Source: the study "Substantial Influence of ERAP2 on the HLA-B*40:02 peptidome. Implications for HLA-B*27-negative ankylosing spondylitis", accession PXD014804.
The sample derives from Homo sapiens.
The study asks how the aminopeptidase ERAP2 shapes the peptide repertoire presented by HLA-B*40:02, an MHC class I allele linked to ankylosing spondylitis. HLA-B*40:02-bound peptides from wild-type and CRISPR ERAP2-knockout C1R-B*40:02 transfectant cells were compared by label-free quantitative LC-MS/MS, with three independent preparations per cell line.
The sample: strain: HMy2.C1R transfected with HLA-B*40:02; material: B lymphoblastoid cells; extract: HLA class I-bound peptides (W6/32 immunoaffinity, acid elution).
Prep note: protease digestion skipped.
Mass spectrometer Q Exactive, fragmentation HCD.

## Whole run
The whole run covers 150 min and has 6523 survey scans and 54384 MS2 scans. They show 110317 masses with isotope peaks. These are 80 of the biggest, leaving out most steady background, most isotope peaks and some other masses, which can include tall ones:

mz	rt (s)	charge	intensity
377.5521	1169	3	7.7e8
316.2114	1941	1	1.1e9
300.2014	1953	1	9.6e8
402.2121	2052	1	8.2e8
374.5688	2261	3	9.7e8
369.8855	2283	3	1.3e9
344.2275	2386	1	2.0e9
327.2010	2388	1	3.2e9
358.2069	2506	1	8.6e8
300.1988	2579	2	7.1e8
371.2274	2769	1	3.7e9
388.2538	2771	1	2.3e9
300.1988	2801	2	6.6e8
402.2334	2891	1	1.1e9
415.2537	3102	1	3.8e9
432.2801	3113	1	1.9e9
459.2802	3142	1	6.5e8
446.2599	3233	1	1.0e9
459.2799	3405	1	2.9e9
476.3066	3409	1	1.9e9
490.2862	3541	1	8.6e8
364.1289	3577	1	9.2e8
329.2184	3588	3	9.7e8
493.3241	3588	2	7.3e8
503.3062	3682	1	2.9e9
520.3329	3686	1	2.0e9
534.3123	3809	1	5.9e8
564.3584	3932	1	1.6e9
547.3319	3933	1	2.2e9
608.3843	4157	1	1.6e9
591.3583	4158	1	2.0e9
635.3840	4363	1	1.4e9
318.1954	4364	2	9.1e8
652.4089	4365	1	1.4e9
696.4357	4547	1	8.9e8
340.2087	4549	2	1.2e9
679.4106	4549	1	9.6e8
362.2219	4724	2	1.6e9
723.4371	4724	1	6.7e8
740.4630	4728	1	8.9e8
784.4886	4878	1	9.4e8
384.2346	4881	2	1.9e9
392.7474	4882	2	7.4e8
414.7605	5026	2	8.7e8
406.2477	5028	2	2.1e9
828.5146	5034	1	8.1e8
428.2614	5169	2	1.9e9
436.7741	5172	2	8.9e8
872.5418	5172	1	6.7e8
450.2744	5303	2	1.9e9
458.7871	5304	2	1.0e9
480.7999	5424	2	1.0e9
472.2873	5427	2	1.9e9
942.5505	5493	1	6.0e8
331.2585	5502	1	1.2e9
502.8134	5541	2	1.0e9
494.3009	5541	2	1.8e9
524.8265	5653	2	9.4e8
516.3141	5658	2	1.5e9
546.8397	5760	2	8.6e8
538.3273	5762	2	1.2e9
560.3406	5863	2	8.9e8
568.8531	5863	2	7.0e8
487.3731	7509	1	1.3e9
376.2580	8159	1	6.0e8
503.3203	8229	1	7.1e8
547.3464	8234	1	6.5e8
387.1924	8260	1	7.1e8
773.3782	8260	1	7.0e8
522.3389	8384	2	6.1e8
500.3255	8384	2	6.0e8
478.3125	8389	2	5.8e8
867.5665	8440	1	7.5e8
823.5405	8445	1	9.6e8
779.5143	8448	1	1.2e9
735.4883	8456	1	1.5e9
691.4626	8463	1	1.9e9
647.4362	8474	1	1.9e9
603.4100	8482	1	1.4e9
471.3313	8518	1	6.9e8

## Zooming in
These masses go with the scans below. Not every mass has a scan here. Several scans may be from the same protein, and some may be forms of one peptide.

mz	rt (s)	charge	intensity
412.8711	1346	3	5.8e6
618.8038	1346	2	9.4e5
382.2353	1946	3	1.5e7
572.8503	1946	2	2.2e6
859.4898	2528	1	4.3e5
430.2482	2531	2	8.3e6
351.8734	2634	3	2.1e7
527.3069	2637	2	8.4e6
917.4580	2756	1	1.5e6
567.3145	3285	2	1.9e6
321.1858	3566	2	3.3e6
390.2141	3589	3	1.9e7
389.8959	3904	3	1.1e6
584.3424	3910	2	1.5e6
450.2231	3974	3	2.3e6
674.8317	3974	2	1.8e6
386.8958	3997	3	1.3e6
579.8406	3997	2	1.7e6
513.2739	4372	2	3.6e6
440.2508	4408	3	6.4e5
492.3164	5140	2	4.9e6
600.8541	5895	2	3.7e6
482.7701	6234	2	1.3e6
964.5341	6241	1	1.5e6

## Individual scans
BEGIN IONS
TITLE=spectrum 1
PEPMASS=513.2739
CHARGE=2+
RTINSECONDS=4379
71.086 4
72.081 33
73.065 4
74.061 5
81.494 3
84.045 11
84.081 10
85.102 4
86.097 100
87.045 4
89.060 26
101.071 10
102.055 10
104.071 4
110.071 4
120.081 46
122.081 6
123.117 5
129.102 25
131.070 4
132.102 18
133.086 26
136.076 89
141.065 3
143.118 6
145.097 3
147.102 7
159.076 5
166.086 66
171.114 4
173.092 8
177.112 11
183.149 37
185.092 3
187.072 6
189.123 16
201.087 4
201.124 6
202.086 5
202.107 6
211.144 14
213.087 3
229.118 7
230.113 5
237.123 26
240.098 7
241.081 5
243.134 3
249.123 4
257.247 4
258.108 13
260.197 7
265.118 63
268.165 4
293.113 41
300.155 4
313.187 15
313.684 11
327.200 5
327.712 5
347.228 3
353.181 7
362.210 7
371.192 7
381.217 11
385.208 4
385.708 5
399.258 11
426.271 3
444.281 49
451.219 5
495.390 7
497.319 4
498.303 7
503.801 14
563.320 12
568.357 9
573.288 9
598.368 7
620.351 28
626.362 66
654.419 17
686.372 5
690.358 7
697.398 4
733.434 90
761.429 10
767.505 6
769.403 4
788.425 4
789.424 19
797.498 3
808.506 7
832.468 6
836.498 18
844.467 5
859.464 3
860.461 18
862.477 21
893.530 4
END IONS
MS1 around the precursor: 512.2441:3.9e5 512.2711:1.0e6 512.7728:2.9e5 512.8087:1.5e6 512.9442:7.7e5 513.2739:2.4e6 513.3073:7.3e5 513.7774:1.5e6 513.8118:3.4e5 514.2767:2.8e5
Suggested sequence: YELGRAVAF
Est. probability: 99%
Not ruled out: -
Source protein: 5-hydroxymethyl-dUMP N-hydrolase (DNPH1, O43598)
Peak labels:
* 86.097 = imm(L/I)
* 733.434 = y7
* 136.076 = imm(Y)
* 166.086 = y1
* 265.118 = a2
* 120.081 = imm(F)
* 293.113 = b2
* 72.081 = imm(V)
* 620.351 = y6
* 237.123 = y2
* 862.477 = y8
* 789.424 = b7
* 860.461 = b8
* 84.045 = imm(E-H2O)
* 102.055 = imm(E)
* 761.429 = a7
* 690.358 = b6
* 143.118 = LG-CO internal
* 832.468 = a8
* 844.467 = y8-H2O
* 300.155 = ELG internal
* 171.114 = LG internal
* 243.134 = EL internal

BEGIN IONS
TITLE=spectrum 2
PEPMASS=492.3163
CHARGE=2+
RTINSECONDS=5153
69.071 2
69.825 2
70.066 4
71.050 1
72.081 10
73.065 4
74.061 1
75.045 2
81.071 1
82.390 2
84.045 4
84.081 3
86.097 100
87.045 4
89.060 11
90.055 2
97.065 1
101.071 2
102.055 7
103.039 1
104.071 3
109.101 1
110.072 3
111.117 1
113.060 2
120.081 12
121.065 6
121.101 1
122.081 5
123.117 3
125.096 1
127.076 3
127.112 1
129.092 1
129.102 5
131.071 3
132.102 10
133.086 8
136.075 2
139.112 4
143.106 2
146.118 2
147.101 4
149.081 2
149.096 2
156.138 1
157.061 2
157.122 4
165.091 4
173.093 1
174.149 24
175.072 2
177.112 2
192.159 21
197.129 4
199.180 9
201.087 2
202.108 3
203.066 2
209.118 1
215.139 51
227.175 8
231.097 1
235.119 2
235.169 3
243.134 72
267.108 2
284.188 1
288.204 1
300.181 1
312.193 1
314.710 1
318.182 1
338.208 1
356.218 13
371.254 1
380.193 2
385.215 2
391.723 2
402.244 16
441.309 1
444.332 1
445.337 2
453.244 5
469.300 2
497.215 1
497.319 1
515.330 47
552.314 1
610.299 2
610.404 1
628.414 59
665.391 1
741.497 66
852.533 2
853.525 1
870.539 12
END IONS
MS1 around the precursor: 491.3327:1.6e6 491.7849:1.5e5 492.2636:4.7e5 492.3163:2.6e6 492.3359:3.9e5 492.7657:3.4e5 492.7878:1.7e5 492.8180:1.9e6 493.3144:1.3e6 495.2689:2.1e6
Suggested sequence: LEILINRL
Est. probability: 99%
Not ruled out: -
Source protein: Centromere protein K (CENPK, Q9BS16)
Peak labels:
* 86.097 = imm(L/I)
* 243.134 = b2
* 741.497 = y6
* 628.414 = y5
* 215.139 = a2
* 515.330 = y4
* 402.244 = y3
* 356.218 = b3
* 870.539 = y7
* 132.102 = y1
* 199.180 = IL-CO internal
* 227.175 = IL internal
* 102.055 = imm(E)
* 84.045 = imm(E-H2O)
* 385.215 = y3-NH3
* 469.300 = b4
* 852.533 = b7
* 371.254 = y6^2
* 338.208 = b3-H2O
* 314.710 = y5^2
* 288.204 = y2
* 441.309 = a4
* 497.319 = y4-H2O

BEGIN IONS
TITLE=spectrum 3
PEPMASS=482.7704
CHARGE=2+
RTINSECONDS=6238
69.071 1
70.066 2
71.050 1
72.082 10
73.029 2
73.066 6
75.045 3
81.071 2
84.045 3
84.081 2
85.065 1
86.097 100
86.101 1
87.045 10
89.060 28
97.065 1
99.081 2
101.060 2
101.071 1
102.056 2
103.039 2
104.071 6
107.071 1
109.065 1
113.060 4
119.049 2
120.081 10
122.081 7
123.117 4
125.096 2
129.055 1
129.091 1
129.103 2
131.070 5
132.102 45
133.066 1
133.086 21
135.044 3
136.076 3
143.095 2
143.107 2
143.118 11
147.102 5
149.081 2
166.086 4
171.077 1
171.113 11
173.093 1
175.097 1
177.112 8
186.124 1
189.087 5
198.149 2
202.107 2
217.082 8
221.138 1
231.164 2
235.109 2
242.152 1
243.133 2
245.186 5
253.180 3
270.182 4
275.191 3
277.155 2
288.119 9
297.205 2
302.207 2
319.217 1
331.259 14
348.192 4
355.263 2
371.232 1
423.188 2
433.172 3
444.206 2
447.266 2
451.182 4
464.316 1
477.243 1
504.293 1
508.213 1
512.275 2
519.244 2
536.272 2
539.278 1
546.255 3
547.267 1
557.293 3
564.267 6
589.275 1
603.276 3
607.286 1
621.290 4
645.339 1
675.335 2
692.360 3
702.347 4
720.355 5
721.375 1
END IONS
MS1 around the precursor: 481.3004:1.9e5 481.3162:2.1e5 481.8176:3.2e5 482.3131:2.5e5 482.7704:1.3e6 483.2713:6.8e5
Suggested sequence: SEAYLVGLL
Est. probability: 70%
Not ruled out: TEGYIGVLI (25%)
More than one peptide fits the precursor and some of the fragments.
Source protein: Histone H3.3C (H3-5, Q6NXT2), if the peptide is right
Peak labels for the leading candidate:
* 86.097 = imm(L/I)
* 132.102 = y1
* 143.118 = GL-CO internal
* 171.113 = GL internal
* 72.082 = imm(V)
* 288.119 = b3
* 217.082 = b2
* 564.267 = b5
* 245.186 = y2
* 720.355 = b7
* 189.087 = a2
* 702.347 = b7-H2O
* 348.192 = AYL internal
* 451.182 = b4
* 270.182 = LVG internal
* 546.255 = b5-H2O
* 433.172 = b4-H2O
* 692.360 = a7
* 136.076 = imm(Y)
* 84.045 = imm(E-H2O)
* 235.109 = AY internal
* 102.056 = imm(E)
* 423.188 = a4
* 536.272 = a5
* 277.155 = YL internal
* 302.207 = y3

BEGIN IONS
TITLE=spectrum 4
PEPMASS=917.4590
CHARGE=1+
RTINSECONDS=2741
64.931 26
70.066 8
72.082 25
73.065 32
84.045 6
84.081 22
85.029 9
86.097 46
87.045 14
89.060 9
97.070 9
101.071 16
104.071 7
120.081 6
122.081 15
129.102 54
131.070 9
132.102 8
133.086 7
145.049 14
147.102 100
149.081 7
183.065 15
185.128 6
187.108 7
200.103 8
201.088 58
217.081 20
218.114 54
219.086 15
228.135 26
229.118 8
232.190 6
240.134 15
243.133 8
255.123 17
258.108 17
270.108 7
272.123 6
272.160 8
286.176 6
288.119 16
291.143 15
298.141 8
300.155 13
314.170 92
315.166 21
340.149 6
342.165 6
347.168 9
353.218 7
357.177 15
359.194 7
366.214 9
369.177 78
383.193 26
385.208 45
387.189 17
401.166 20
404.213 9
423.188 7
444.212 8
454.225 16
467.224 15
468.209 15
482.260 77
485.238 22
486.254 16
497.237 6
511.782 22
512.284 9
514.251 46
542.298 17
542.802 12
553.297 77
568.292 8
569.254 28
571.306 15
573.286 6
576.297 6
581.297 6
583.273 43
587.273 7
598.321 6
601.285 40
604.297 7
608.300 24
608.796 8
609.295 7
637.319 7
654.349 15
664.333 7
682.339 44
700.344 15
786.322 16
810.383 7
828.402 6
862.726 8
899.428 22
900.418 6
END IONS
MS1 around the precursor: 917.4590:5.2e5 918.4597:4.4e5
Suggested sequence: AEIAESVQA
Est. probability: 98%
Not ruled out: -
Source protein: Alpha- and gamma-adaptin-binding protein p34 (AAGAB, Q6PD74)
Peak labels:
* 314.170 = b3
* 201.088 = b2
* 218.114 = y2
* 514.251 = b5
* 86.097 = imm(L/I)
* 385.208 = b4
* 682.339 = b7-H2O
* 583.273 = b6-H2O
* 601.285 = b6
* 72.082 = imm(V)
* 315.166 = SVQ internal
* 387.189 = y4-NH3
* 486.254 = a5
* 288.119 = AES internal
* 101.071 = imm(Q)
* 700.344 = b7
* 404.213 = y4
* 200.103 = y2-H2O
* 444.212 = ESVQ internal
* 587.273 = y6-NH3
* 270.108 = AES-H2O internal
* 604.297 = y6
* 286.176 = a3
* 84.045 = imm(E-H2O)
* 573.286 = a6
* 828.402 = b8
* 900.418 = prec-NH3

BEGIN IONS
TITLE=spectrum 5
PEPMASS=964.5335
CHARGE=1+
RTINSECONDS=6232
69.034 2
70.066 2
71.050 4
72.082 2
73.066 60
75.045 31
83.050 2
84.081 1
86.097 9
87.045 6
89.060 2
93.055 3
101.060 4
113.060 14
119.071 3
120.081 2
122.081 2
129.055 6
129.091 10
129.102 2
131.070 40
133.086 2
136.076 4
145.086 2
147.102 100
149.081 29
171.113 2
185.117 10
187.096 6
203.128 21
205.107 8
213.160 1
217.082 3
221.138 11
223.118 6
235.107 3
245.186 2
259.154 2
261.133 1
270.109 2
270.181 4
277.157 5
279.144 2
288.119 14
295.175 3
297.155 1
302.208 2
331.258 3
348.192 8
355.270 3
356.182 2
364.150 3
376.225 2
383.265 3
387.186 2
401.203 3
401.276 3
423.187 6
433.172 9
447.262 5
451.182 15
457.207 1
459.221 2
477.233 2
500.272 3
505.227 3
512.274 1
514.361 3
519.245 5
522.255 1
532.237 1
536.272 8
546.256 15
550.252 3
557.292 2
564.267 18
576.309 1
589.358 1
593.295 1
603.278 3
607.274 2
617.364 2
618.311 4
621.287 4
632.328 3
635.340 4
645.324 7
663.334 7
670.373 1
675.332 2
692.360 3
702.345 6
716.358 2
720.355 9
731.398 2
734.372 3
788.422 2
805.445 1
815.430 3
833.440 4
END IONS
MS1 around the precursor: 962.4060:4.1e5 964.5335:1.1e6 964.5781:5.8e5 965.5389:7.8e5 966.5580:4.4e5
Suggested sequence: SEAYLVGLL
Est. probability: 99%
Not ruled out: -
Source protein: Histone H3.3C (H3-5, Q6NXT2)
Peak labels:
* 564.267 = b5
* 546.256 = b5-H2O
* 451.182 = b4
* 288.119 = b3
* 433.172 = b4-H2O
* 86.097 = imm(L/I)
* 720.355 = b7
* 536.272 = a5
* 348.192 = AYL internal
* 663.334 = b6
* 645.324 = b6-H2O
* 702.345 = b7-H2O
* 423.187 = a4
* 447.262 = AYLV internal
* 270.181 = LVG internal
* 635.340 = a6
* 136.076 = imm(Y)
* 833.440 = b8
* 217.082 = b2
* 692.360 = a7
* 401.276 = y4
* 815.430 = b8-H2O
* 383.265 = y4-H2O
* 514.361 = y5
* 364.150 = EAY internal
* 72.082 = imm(V)
* 477.233 = EAYL internal
* 245.186 = y2
* 302.208 = y3
* 376.225 = YLV internal
* 805.445 = a8

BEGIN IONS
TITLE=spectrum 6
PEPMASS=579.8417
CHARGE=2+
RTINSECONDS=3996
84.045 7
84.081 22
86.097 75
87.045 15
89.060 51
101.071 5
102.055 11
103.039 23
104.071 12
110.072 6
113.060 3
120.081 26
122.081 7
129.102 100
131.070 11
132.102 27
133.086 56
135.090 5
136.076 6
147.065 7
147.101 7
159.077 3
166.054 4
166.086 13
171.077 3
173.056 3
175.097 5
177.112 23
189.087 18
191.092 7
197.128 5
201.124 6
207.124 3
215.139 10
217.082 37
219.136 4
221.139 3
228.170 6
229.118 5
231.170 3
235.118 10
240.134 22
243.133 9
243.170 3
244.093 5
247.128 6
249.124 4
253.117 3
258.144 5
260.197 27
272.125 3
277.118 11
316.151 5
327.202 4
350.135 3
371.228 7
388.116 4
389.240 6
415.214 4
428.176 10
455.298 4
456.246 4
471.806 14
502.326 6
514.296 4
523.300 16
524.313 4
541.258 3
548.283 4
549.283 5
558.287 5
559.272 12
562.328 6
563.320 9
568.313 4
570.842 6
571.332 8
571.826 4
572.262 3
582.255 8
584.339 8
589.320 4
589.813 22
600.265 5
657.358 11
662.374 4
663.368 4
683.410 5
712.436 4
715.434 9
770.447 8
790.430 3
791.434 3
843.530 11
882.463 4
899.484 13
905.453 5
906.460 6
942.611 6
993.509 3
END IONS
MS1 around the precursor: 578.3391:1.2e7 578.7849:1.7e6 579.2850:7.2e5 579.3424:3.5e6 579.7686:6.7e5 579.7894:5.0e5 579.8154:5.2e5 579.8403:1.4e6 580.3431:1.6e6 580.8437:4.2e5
Suggested sequence: SEVKNVLEKL
Est. probability: 99%
Not ruled out: -
Source protein: Golgin-45 (BLZF1, Q9H2G9)
Peak labels:
* 86.097 = imm(L/I)
* 217.082 = b2
* 132.102 = y1
* 260.197 = y2
* 84.081 = imm(K-NH3)
* 189.087 = a2
* 471.806 = y8^2
* 899.484 = b8
* 657.358 = b6
* 102.055 = imm(E)
* 843.530 = y7
* 715.434 = y6
* 571.332 = prec-NH3^2
* 770.447 = b7
* 84.045 = imm(E-H2O)
* 371.228 = y3-H2O
* 389.240 = y3
* 502.326 = y4
* 316.151 = b3
* 558.287 = b5
* 327.202 = NVL internal
* 455.298 = KNVL internal
* 456.246 = NVLE internal
* 882.463 = b8-NH3
* 514.296 = b9^2
* 243.170 = y2-NH3
* 541.258 = b5-NH3

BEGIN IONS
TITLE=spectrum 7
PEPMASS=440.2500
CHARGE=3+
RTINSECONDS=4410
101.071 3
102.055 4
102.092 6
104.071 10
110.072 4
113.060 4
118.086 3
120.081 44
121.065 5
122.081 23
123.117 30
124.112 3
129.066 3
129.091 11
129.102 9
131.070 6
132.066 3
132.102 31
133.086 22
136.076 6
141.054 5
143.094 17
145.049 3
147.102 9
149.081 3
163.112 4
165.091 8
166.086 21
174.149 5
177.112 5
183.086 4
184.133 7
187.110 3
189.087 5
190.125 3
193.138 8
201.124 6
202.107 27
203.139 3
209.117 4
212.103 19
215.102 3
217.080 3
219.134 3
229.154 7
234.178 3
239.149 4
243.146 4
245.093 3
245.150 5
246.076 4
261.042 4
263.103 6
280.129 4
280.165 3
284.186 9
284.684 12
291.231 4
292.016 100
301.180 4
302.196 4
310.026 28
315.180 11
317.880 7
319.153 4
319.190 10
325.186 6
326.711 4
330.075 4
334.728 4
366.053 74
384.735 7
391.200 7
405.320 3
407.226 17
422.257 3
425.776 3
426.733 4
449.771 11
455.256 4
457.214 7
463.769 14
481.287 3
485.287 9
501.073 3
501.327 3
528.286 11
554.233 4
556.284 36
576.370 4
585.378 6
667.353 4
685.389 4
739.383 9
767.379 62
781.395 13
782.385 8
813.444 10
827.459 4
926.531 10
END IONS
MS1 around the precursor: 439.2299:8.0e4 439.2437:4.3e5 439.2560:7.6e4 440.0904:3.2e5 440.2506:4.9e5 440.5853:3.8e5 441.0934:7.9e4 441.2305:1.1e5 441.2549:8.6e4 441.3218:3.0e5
Suggested sequence: KEKVNVDIINF
Est. probability: 90%
Not ruled out: -
Source protein: Putative PIP5K1A and PSMD4-like protein (PIPSL, A2A3N6) (or a close relative)
Peak labels:
* 120.081 = imm(F)
* 166.086 = y1
* 407.226 = b7^2
* 463.769 = b8^2
* 813.444 = b7
* 926.531 = b8
* 263.103 = y2-NH3
* 121.065 = b2-NH3^2
* 455.256 = b8-NH3^2
* 280.129 = y2
* 102.055 = imm(E)

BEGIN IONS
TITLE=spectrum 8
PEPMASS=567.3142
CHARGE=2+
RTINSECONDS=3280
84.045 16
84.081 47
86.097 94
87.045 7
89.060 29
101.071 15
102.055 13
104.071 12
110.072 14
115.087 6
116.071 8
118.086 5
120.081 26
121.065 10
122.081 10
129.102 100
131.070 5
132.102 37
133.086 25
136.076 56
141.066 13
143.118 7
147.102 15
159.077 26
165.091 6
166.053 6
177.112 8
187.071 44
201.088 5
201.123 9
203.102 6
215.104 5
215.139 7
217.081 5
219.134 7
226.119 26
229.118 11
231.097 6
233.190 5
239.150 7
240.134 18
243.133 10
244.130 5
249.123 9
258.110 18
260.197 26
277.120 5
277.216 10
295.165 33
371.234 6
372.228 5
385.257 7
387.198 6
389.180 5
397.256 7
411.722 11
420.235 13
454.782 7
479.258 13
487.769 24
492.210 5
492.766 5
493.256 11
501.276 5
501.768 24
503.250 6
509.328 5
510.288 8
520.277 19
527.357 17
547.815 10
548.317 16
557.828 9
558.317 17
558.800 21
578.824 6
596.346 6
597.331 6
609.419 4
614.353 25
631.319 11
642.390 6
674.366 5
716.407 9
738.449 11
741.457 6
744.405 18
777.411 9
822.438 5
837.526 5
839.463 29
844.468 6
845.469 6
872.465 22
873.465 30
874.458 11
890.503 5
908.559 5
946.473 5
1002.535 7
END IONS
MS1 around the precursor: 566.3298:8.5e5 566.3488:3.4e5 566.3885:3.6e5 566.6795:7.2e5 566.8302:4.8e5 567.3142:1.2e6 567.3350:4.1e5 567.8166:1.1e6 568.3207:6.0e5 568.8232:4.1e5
Suggested sequence: KDKELPQYL
Est. probability: 99%
Not ruled out: -
Source protein: MHC class II transactivator (CIITA, P33076)
Peak labels:
* 86.097 = imm(L/I)
* 136.076 = imm(Y)
* 84.081 = imm(K-NH3)
* 132.102 = y1
* 295.165 = y2
* 873.465 = y7-NH3
* 839.463 = b7
* 226.119 = b2-H2O
* 614.353 = b5
* 501.768 = b8^2
* 558.800 = prec-NH3^2
* 520.277 = y4
* 744.405 = y6-H2O
* 558.317 = prec-H2O^2
* 84.045 = imm(E-H2O)
* 101.071 = imm(Q)
* 420.235 = b7^2
* 102.055 = imm(E)
* 493.256 = b8-NH3^2
* 411.722 = b7-NH3^2
* 1002.535 = b8
* 503.250 = y4-NH3
* 596.346 = b5-H2O
* 597.331 = b5-NH3
* 244.130 = b2
* 501.276 = b4
* 389.180 = PQY internal
* 822.438 = b7-NH3
* 890.503 = y7
* 492.766 = b8-H2O^2
* 372.228 = b3

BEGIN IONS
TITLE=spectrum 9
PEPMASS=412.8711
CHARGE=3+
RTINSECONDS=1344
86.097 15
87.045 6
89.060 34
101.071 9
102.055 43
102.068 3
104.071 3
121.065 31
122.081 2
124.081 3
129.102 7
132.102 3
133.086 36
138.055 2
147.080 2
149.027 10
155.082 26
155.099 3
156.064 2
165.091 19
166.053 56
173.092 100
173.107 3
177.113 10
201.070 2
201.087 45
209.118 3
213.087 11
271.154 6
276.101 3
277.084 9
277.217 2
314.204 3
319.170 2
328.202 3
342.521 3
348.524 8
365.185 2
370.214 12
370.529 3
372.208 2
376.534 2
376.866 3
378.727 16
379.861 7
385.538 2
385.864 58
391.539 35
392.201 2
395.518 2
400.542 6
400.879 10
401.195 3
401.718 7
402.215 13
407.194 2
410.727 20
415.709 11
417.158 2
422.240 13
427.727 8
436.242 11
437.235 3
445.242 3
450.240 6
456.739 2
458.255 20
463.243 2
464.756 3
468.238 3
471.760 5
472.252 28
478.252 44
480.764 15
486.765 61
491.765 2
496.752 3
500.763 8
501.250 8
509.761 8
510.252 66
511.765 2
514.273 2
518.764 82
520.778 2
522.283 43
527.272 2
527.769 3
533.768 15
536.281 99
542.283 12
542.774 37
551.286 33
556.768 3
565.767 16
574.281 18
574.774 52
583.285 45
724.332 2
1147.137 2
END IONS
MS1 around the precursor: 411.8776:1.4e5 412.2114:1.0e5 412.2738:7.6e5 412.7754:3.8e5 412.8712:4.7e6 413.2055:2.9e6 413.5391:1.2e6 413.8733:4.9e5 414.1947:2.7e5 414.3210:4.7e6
Suggested sequence: AETDRRTLQM[+15.9949]
Est. probability: 99%
Not ruled out: -
Source protein: NADH dehydrogenase [ubiquinone] 1 alpha subcomplex subunit 13 (NDUFA13, Q9P0J0)
Peak labels:
* 173.092 = a2
* 536.281 = b9^2
* 518.764 = y8^2
* 510.252 = y8-NH3^2
* 486.765 = y8-CH4SO^2
* 166.053 = y1
* 574.774 = y9-NH3^2
* 583.285 = y9^2
* 201.087 = b2
* 102.055 = imm(E)
* 391.539 = prec-CH4SO^3
* 551.286 = y9-CH4SO^2
* 472.252 = b8^2
* 410.727 = y6^2
* 574.281 = y9-H2O^2
* 378.727 = y6-CH4SO^2
* 86.097 = imm(L/I)
* 402.215 = y6-NH3^2
* 415.709 = b7^2
* 436.242 = y7-CH4SO^2
* 101.071 = imm(Q)
* 277.084 = y2-NH3
* 509.761 = y8-H2O^2
* 401.718 = y6-H2O^2
* 276.101 = y2-H2O
* 527.769 = b9-NH3^2
* 468.238 = y7^2
* 527.272 = b9-H2O^2
* 463.243 = b8-H2O^2
* 417.158 = b4
* 365.185 = b6^2
* 407.194 = y3

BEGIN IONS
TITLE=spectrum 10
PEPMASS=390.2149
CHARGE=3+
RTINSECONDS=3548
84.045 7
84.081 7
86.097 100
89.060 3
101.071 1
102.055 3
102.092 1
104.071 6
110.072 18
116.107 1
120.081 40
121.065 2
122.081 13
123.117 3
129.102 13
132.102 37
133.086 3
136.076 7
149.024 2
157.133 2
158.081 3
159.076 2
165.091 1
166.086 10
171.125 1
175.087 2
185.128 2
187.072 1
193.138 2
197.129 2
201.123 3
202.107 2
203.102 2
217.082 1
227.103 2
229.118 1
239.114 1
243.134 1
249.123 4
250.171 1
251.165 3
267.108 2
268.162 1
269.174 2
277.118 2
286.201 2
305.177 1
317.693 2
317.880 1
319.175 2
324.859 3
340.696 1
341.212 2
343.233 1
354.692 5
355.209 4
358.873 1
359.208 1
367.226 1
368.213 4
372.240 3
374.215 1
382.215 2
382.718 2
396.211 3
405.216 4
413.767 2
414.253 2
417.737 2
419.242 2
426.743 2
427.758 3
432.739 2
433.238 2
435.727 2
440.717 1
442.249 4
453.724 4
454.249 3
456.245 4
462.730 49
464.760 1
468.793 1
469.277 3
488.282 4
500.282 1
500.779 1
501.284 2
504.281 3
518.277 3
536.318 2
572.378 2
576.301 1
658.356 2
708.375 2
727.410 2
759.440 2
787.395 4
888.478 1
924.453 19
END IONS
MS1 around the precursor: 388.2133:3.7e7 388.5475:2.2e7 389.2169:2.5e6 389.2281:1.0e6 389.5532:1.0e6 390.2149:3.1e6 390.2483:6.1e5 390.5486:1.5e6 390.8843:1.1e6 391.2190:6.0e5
Suggested sequence: HERTLATDIL
Est. probability: 95%
Not ruled out: -
Source protein: ATP-dependent RNA helicase DHX15 (DHX15, O43143)
Peak labels:
* 86.097 = imm(L/I)
* 462.730 = b8^2
* 132.102 = y1
* 924.453 = b8
* 110.072 = imm(H)
* 84.045 = imm(E-H2O)
* 354.692 = b6^2
* 453.724 = b8-H2O^2
* 405.216 = b7^2
* 201.123 = DI-CO internal
* 102.055 = imm(E)
* 396.211 = b7-H2O^2
* 267.108 = b2
* 319.175 = b5^2
* 203.102 = b3-H2O^2
* 157.133 = LA-CO internal
* 185.128 = LA internal
* 708.375 = b6
* 217.082 = TD internal
* 239.114 = a2
* 229.118 = DI internal
* 500.282 = ERTL internal

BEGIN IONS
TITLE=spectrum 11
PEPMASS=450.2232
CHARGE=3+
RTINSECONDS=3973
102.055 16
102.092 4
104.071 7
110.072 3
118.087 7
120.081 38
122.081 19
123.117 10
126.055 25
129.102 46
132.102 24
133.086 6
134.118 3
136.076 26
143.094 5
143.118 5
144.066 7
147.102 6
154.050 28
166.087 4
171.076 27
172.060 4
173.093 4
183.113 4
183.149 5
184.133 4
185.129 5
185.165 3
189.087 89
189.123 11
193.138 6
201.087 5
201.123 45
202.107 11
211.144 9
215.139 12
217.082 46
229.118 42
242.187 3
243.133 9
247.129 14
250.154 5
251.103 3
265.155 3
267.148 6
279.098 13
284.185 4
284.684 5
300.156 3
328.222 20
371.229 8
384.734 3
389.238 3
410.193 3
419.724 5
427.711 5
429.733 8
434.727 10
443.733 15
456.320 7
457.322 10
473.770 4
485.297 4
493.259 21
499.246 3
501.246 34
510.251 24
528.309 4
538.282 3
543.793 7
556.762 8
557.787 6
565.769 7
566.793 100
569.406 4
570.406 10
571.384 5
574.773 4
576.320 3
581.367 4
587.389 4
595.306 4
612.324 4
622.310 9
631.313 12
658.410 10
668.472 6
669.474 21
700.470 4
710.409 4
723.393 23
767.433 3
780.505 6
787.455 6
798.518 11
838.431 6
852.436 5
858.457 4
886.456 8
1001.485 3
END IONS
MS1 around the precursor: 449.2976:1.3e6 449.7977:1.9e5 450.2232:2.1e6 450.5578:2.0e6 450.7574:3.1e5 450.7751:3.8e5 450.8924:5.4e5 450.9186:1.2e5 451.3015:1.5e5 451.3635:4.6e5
Suggested sequence: SEFFRSGKYDL
Est. probability: 99%
Not ruled out: -
Source protein: Alpha-enolase (ENO1, P06733)
Peak labels:
* 566.793 = y9^2
* 189.087 = a2
* 217.082 = b2
* 229.118 = y2-H2O
* 120.081 = imm(F)
* 136.076 = imm(Y)
* 132.102 = y1
* 493.259 = y8^2
* 102.055 = imm(E)
* 247.129 = y2
* 631.313 = y10^2
* 622.310 = y10-H2O^2
* 557.787 = y9-H2O^2
* 419.724 = y7^2
* 595.306 = y5
* 410.193 = y3
* 538.282 = y4
Likely co-fragmented peptide: VEVIKPLV (2+), giving y1 118.087, y3 328.222, y4 456.320, y5 569.406, y6 668.472

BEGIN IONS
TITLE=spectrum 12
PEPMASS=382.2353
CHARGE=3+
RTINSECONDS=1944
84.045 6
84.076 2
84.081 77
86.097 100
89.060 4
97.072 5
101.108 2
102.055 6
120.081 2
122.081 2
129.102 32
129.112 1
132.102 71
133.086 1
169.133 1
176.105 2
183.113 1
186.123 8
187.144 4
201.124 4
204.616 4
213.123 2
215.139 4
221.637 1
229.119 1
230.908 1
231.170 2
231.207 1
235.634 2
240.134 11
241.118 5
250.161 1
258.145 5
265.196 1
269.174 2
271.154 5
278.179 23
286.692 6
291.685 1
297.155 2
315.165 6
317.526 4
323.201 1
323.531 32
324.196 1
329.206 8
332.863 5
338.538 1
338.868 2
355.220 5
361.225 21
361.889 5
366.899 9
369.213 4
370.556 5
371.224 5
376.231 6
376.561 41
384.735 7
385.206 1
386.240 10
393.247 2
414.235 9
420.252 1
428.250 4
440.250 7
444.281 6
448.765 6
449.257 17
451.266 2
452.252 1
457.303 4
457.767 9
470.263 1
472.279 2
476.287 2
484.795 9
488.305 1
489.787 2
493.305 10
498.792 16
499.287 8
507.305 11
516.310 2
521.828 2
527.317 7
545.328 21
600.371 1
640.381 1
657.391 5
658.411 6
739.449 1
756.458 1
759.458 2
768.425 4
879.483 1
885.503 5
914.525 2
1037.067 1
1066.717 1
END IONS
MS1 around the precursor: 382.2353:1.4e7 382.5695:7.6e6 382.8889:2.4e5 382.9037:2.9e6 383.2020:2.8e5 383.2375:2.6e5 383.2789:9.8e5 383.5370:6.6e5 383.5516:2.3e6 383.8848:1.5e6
Suggested sequence: KEKTLGKEVL
Est. probability: 99%
Not ruled out: -
Source protein: Gamma-taxilin (TXLNG, Q9NUQ3)
Peak labels:
* 86.097 = imm(L/I)
* 84.081 = imm(K-NH3)
* 132.102 = y1
* 376.561 = prec-NH3^3
* 545.328 = y5
* 449.257 = b8-NH3^2
* 498.792 = b9-NH3^2
* 240.134 = b2-H2O
* 507.305 = b9^2
* 386.240 = b3
* 457.767 = b8^2
* 414.235 = GKEV internal
* 186.123 = GK internal
* 527.317 = y5-H2O
* 384.735 = b7-NH3^2
* 376.231 = prec-H2O^3
* 448.765 = b8-H2O^2
* 315.165 = GKE internal
* 444.281 = y8^2
* 658.411 = y6
* 84.045 = imm(E-H2O)
* 102.055 = imm(E)
* 241.118 = b2-NH3
* 258.145 = b2
* 371.224 = y7-H2O^2
* 657.391 = b6
* 369.213 = b3-NH3
* 428.250 = LGKE internal
* 187.144 = TL-CO internal
* 201.124 = EV-CO internal
* 215.139 = TL internal
* 231.170 = y2
* 393.247 = b7^2
* 235.634 = b4-NH3^2
* 297.155 = GKE-H2O internal
* 914.525 = b8
* 472.279 = EKTL internal
* 759.458 = y7
* 101.108 = a1
* 229.119 = EV internal
* 470.263 = b4-NH3
* 291.685 = b5-H2O^2
* 488.305 = y4
* 600.371 = b5

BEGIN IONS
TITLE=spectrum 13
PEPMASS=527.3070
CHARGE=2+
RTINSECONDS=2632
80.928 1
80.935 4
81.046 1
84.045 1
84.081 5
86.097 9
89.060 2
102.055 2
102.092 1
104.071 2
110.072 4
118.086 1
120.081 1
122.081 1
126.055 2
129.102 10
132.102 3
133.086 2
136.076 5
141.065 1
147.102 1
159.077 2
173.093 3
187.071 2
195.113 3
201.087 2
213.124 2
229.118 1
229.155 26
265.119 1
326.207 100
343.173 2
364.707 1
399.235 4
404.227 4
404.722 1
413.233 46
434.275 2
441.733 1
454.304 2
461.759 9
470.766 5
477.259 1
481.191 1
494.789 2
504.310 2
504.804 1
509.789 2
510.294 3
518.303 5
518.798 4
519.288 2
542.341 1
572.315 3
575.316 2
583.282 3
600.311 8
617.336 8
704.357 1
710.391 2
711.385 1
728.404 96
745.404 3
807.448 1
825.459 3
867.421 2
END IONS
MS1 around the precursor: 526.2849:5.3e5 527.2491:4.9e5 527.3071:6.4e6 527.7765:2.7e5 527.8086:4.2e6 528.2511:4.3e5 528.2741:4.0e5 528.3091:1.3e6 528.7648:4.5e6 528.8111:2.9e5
Suggested sequence: GERSGLKPPL
Est. probability: 99%
Not ruled out: -
Source protein: Transforming acidic coiled-coil-containing protein 3 (TACC3, Q9Y6A5)
Peak labels:
* 326.207 = y3
* 728.404 = b7
* 413.233 = b8^2
* 229.155 = y2
* 86.097 = imm(L/I)
* 461.759 = b9^2
* 600.311 = b6
* 84.081 = imm(K-NH3)
* 518.303 = prec-H2O^2
* 404.227 = b8-H2O^2
* 518.798 = prec-NH3^2
* 825.459 = b8
* 572.315 = a6
* 195.113 = PP internal
* 583.282 = b6-NH3
* 132.102 = y1
* 434.275 = y8^2
* 159.077 = a2
* 454.304 = y4
* 102.055 = imm(E)
* 343.173 = b3
* 710.391 = b7-H2O
* 187.071 = b2
* 84.045 = imm(E-H2O)
* 711.385 = b7-NH3
* 807.448 = b8-H2O
* 364.707 = b7^2
* 404.722 = b8-NH3^2

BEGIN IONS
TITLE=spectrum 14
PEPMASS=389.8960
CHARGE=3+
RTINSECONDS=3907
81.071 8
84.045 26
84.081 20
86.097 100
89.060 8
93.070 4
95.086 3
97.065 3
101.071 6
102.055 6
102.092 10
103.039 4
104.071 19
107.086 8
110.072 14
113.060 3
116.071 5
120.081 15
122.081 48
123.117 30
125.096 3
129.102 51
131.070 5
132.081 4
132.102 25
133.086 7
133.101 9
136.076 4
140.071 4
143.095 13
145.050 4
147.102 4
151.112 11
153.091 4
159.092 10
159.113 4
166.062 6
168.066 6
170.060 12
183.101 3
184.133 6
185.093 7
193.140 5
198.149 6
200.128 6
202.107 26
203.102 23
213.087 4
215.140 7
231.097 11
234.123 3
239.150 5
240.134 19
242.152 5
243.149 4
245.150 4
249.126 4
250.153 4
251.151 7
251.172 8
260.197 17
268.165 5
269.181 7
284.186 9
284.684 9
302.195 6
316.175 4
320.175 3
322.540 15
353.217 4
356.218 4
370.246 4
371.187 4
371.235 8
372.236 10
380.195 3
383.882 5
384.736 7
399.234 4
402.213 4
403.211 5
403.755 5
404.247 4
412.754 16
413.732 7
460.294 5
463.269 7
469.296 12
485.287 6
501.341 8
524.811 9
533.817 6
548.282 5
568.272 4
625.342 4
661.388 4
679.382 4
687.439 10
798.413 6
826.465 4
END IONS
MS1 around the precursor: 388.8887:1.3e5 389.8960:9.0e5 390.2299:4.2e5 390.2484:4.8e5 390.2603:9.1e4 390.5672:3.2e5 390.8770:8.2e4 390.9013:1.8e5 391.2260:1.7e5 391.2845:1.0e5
Suggested sequence: TEIHSVLQKL
Est. probability: 99%
Not ruled out: -
Source protein: Endoribonuclease ZC3H12A (ZC3H12A, Q5D1E8)
Peak labels:
* 86.097 = imm(L/I)
* 84.045 = imm(E-H2O)
* 132.102 = y1
* 203.102 = a2
* 84.081 = imm(K-NH3)
* 260.197 = y2
* 412.754 = y7^2
* 110.072 = imm(H)
* 469.296 = y8^2
* 231.097 = b2
* 687.439 = y6
* 524.811 = y9-H2O^2
* 501.341 = y4
* 251.172 = y4^2
* 102.055 = imm(E)
* 533.817 = y9^2
* 101.071 = imm(Q)
* 460.294 = y8-H2O^2
* 213.087 = b2-H2O
* 568.272 = b5
* 370.246 = y3-H2O
* 380.195 = EIH internal

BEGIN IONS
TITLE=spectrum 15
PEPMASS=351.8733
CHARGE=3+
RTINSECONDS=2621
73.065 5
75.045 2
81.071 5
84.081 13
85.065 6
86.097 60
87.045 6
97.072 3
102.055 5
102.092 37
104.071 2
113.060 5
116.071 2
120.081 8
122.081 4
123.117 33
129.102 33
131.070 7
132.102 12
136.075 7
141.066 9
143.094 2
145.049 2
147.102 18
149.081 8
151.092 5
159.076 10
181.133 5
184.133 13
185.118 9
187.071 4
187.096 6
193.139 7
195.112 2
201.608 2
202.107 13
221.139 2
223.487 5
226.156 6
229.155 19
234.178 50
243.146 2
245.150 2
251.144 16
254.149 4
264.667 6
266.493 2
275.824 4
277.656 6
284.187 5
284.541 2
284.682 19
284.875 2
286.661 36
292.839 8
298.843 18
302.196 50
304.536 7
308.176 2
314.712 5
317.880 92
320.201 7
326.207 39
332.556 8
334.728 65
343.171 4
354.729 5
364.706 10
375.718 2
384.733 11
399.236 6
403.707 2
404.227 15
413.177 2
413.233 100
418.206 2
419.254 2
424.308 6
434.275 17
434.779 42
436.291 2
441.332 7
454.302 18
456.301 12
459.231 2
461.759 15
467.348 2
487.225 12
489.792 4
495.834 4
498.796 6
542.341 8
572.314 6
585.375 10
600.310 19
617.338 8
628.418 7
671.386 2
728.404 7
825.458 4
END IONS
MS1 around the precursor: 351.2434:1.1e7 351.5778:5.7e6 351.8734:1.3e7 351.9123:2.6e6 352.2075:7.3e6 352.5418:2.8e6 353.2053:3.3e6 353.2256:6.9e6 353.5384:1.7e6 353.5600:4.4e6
The same neutral mass as scan 13, at another charge and at about the same time. Recurring here: that scan's b8, b8^2, b9^2, y1, y2, y3, y4 and y8^2.
Suggested sequence: GERSGLKPPL
Est. probability: 99%
Not ruled out: -
Source protein: Transforming acidic coiled-coil-containing protein 3 (TACC3, Q9Y6A5)
Peak labels:
* 413.233 = b8^2
* 86.097 = imm(L/I)
* 326.207 = y3
* 229.155 = y2
* 600.310 = b6
* 454.302 = y4
* 434.275 = y8^2
* 404.227 = b8-H2O^2
* 461.759 = b9^2
* 84.081 = imm(K-NH3)
* 487.225 = b5
* 132.102 = y1
* 159.076 = a2
* 364.706 = b7^2
* 728.404 = b7
* 498.796 = y9^2
* 572.314 = a6
* 102.055 = imm(E)
* 187.071 = b2
* 343.171 = b3
* 489.792 = y9-H2O^2
* 825.458 = b8
* 413.177 = b4-NH3
* 436.291 = y4-H2O
* 459.231 = a5

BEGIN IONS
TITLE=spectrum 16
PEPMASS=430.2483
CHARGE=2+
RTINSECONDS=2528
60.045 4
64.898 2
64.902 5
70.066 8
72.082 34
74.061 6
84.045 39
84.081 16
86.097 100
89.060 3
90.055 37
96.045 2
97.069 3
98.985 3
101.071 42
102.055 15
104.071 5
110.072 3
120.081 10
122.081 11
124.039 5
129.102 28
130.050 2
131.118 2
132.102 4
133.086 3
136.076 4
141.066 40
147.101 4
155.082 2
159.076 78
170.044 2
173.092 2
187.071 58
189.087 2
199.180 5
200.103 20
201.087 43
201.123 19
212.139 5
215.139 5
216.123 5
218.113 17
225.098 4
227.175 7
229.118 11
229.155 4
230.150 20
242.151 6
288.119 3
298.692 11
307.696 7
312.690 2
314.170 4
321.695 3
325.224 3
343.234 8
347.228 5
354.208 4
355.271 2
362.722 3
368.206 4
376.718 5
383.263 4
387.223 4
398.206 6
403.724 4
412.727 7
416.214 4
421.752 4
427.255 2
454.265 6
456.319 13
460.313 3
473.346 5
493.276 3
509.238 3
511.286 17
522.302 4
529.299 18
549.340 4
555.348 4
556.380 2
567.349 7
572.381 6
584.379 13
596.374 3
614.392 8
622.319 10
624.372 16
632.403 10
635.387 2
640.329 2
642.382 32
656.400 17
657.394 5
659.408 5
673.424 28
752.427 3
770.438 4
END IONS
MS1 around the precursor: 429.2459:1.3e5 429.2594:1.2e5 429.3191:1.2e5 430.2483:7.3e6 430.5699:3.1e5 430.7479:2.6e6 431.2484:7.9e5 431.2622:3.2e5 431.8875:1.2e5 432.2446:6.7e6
Suggested sequence: GETKLLQA
Est. probability: 99%
Not ruled out: -
Source protein: MHC class II transactivator (CIITA, P33076)
Peak labels:
* 86.097 = imm(L/I)
* 159.076 = a2
* 187.071 = b2
* 201.087 = y2-NH3
* 101.071 = imm(Q)
* 84.045 = imm(E-H2O)
* 90.055 = y1
* 642.382 = b6
* 673.424 = y6
* 200.103 = y2-H2O
* 230.150 = TK internal
* 529.299 = b5
* 656.400 = y6-NH3
* 218.113 = y2
* 511.286 = b5-H2O
* 624.372 = b6-H2O
* 84.081 = imm(K-NH3)
* 102.055 = imm(E)
* 456.319 = TKLL internal
* 343.234 = TKL internal
* 227.175 = LL internal
* 242.151 = LQ internal
* 74.061 = imm(T)
* 572.381 = y5
* 398.206 = b4-H2O
* 376.718 = b7-H2O^2
* 199.180 = LL-CO internal
* 212.139 = TK-H2O internal
* 314.170 = y3-NH3
* 416.214 = b4
* 555.348 = y5-NH3
* 770.438 = b7
* 325.224 = TKL-H2O internal
* 321.695 = b6^2
* 752.427 = b7-H2O
* 288.119 = b3
* 312.690 = b6-H2O^2
* 355.271 = KLL internal
* 427.255 = y4-NH3

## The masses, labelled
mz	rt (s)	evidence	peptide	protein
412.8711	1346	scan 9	AETDRRTLQM[+15.9949]	NDUFA13
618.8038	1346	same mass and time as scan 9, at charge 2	AETDRRTLQM[+15.9949]	NDUFA13
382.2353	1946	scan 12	KEKTLGKEVL	TXLNG
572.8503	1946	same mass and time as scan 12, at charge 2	KEKTLGKEVL	TXLNG
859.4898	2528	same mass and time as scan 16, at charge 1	GETKLLQA	CIITA
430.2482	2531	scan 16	GETKLLQA	CIITA
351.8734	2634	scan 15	GERSGLKPPL	TACC3
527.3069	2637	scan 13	GERSGLKPPL	TACC3
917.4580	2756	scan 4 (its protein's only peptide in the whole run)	AEIAESVQA	AAGAB (rests on one peptide)
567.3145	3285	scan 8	KDKELPQYL	CIITA
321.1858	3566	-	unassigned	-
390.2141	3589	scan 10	HERTLATDIL	DHX15
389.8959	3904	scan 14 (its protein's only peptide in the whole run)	TEIHSVLQKL	ZC3H12A (rests on one peptide)
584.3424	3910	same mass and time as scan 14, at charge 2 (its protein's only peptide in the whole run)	TEIHSVLQKL	ZC3H12A (rests on one peptide)
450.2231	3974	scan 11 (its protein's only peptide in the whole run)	SEFFRSGKYDL	ENO1 (rests on one peptide)
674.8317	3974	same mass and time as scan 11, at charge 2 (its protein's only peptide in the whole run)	SEFFRSGKYDL	ENO1 (rests on one peptide)
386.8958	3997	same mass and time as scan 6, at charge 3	SEVKNVLEKL	BLZF1
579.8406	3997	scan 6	SEVKNVLEKL	BLZF1
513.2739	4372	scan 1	YELGRAVAF	DNPH1
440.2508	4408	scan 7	KEKVNVDIINF	PIPSL (or a close relative)
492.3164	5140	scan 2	LEILINRL	CENPK
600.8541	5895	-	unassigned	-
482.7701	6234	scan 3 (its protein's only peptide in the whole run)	SEAYLVGLL (uncertain)	H3-5, if the peptide is right (rests on one peptide)
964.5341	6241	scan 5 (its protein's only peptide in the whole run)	SEAYLVGLL	H3-5 (rests on one peptide)

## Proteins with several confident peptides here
- Scans 8 and 16: 2 peptides of MHC class II transactivator (CIITA, P33076). These scans cover residues 729-737 and 903-910 of its 1130 residues.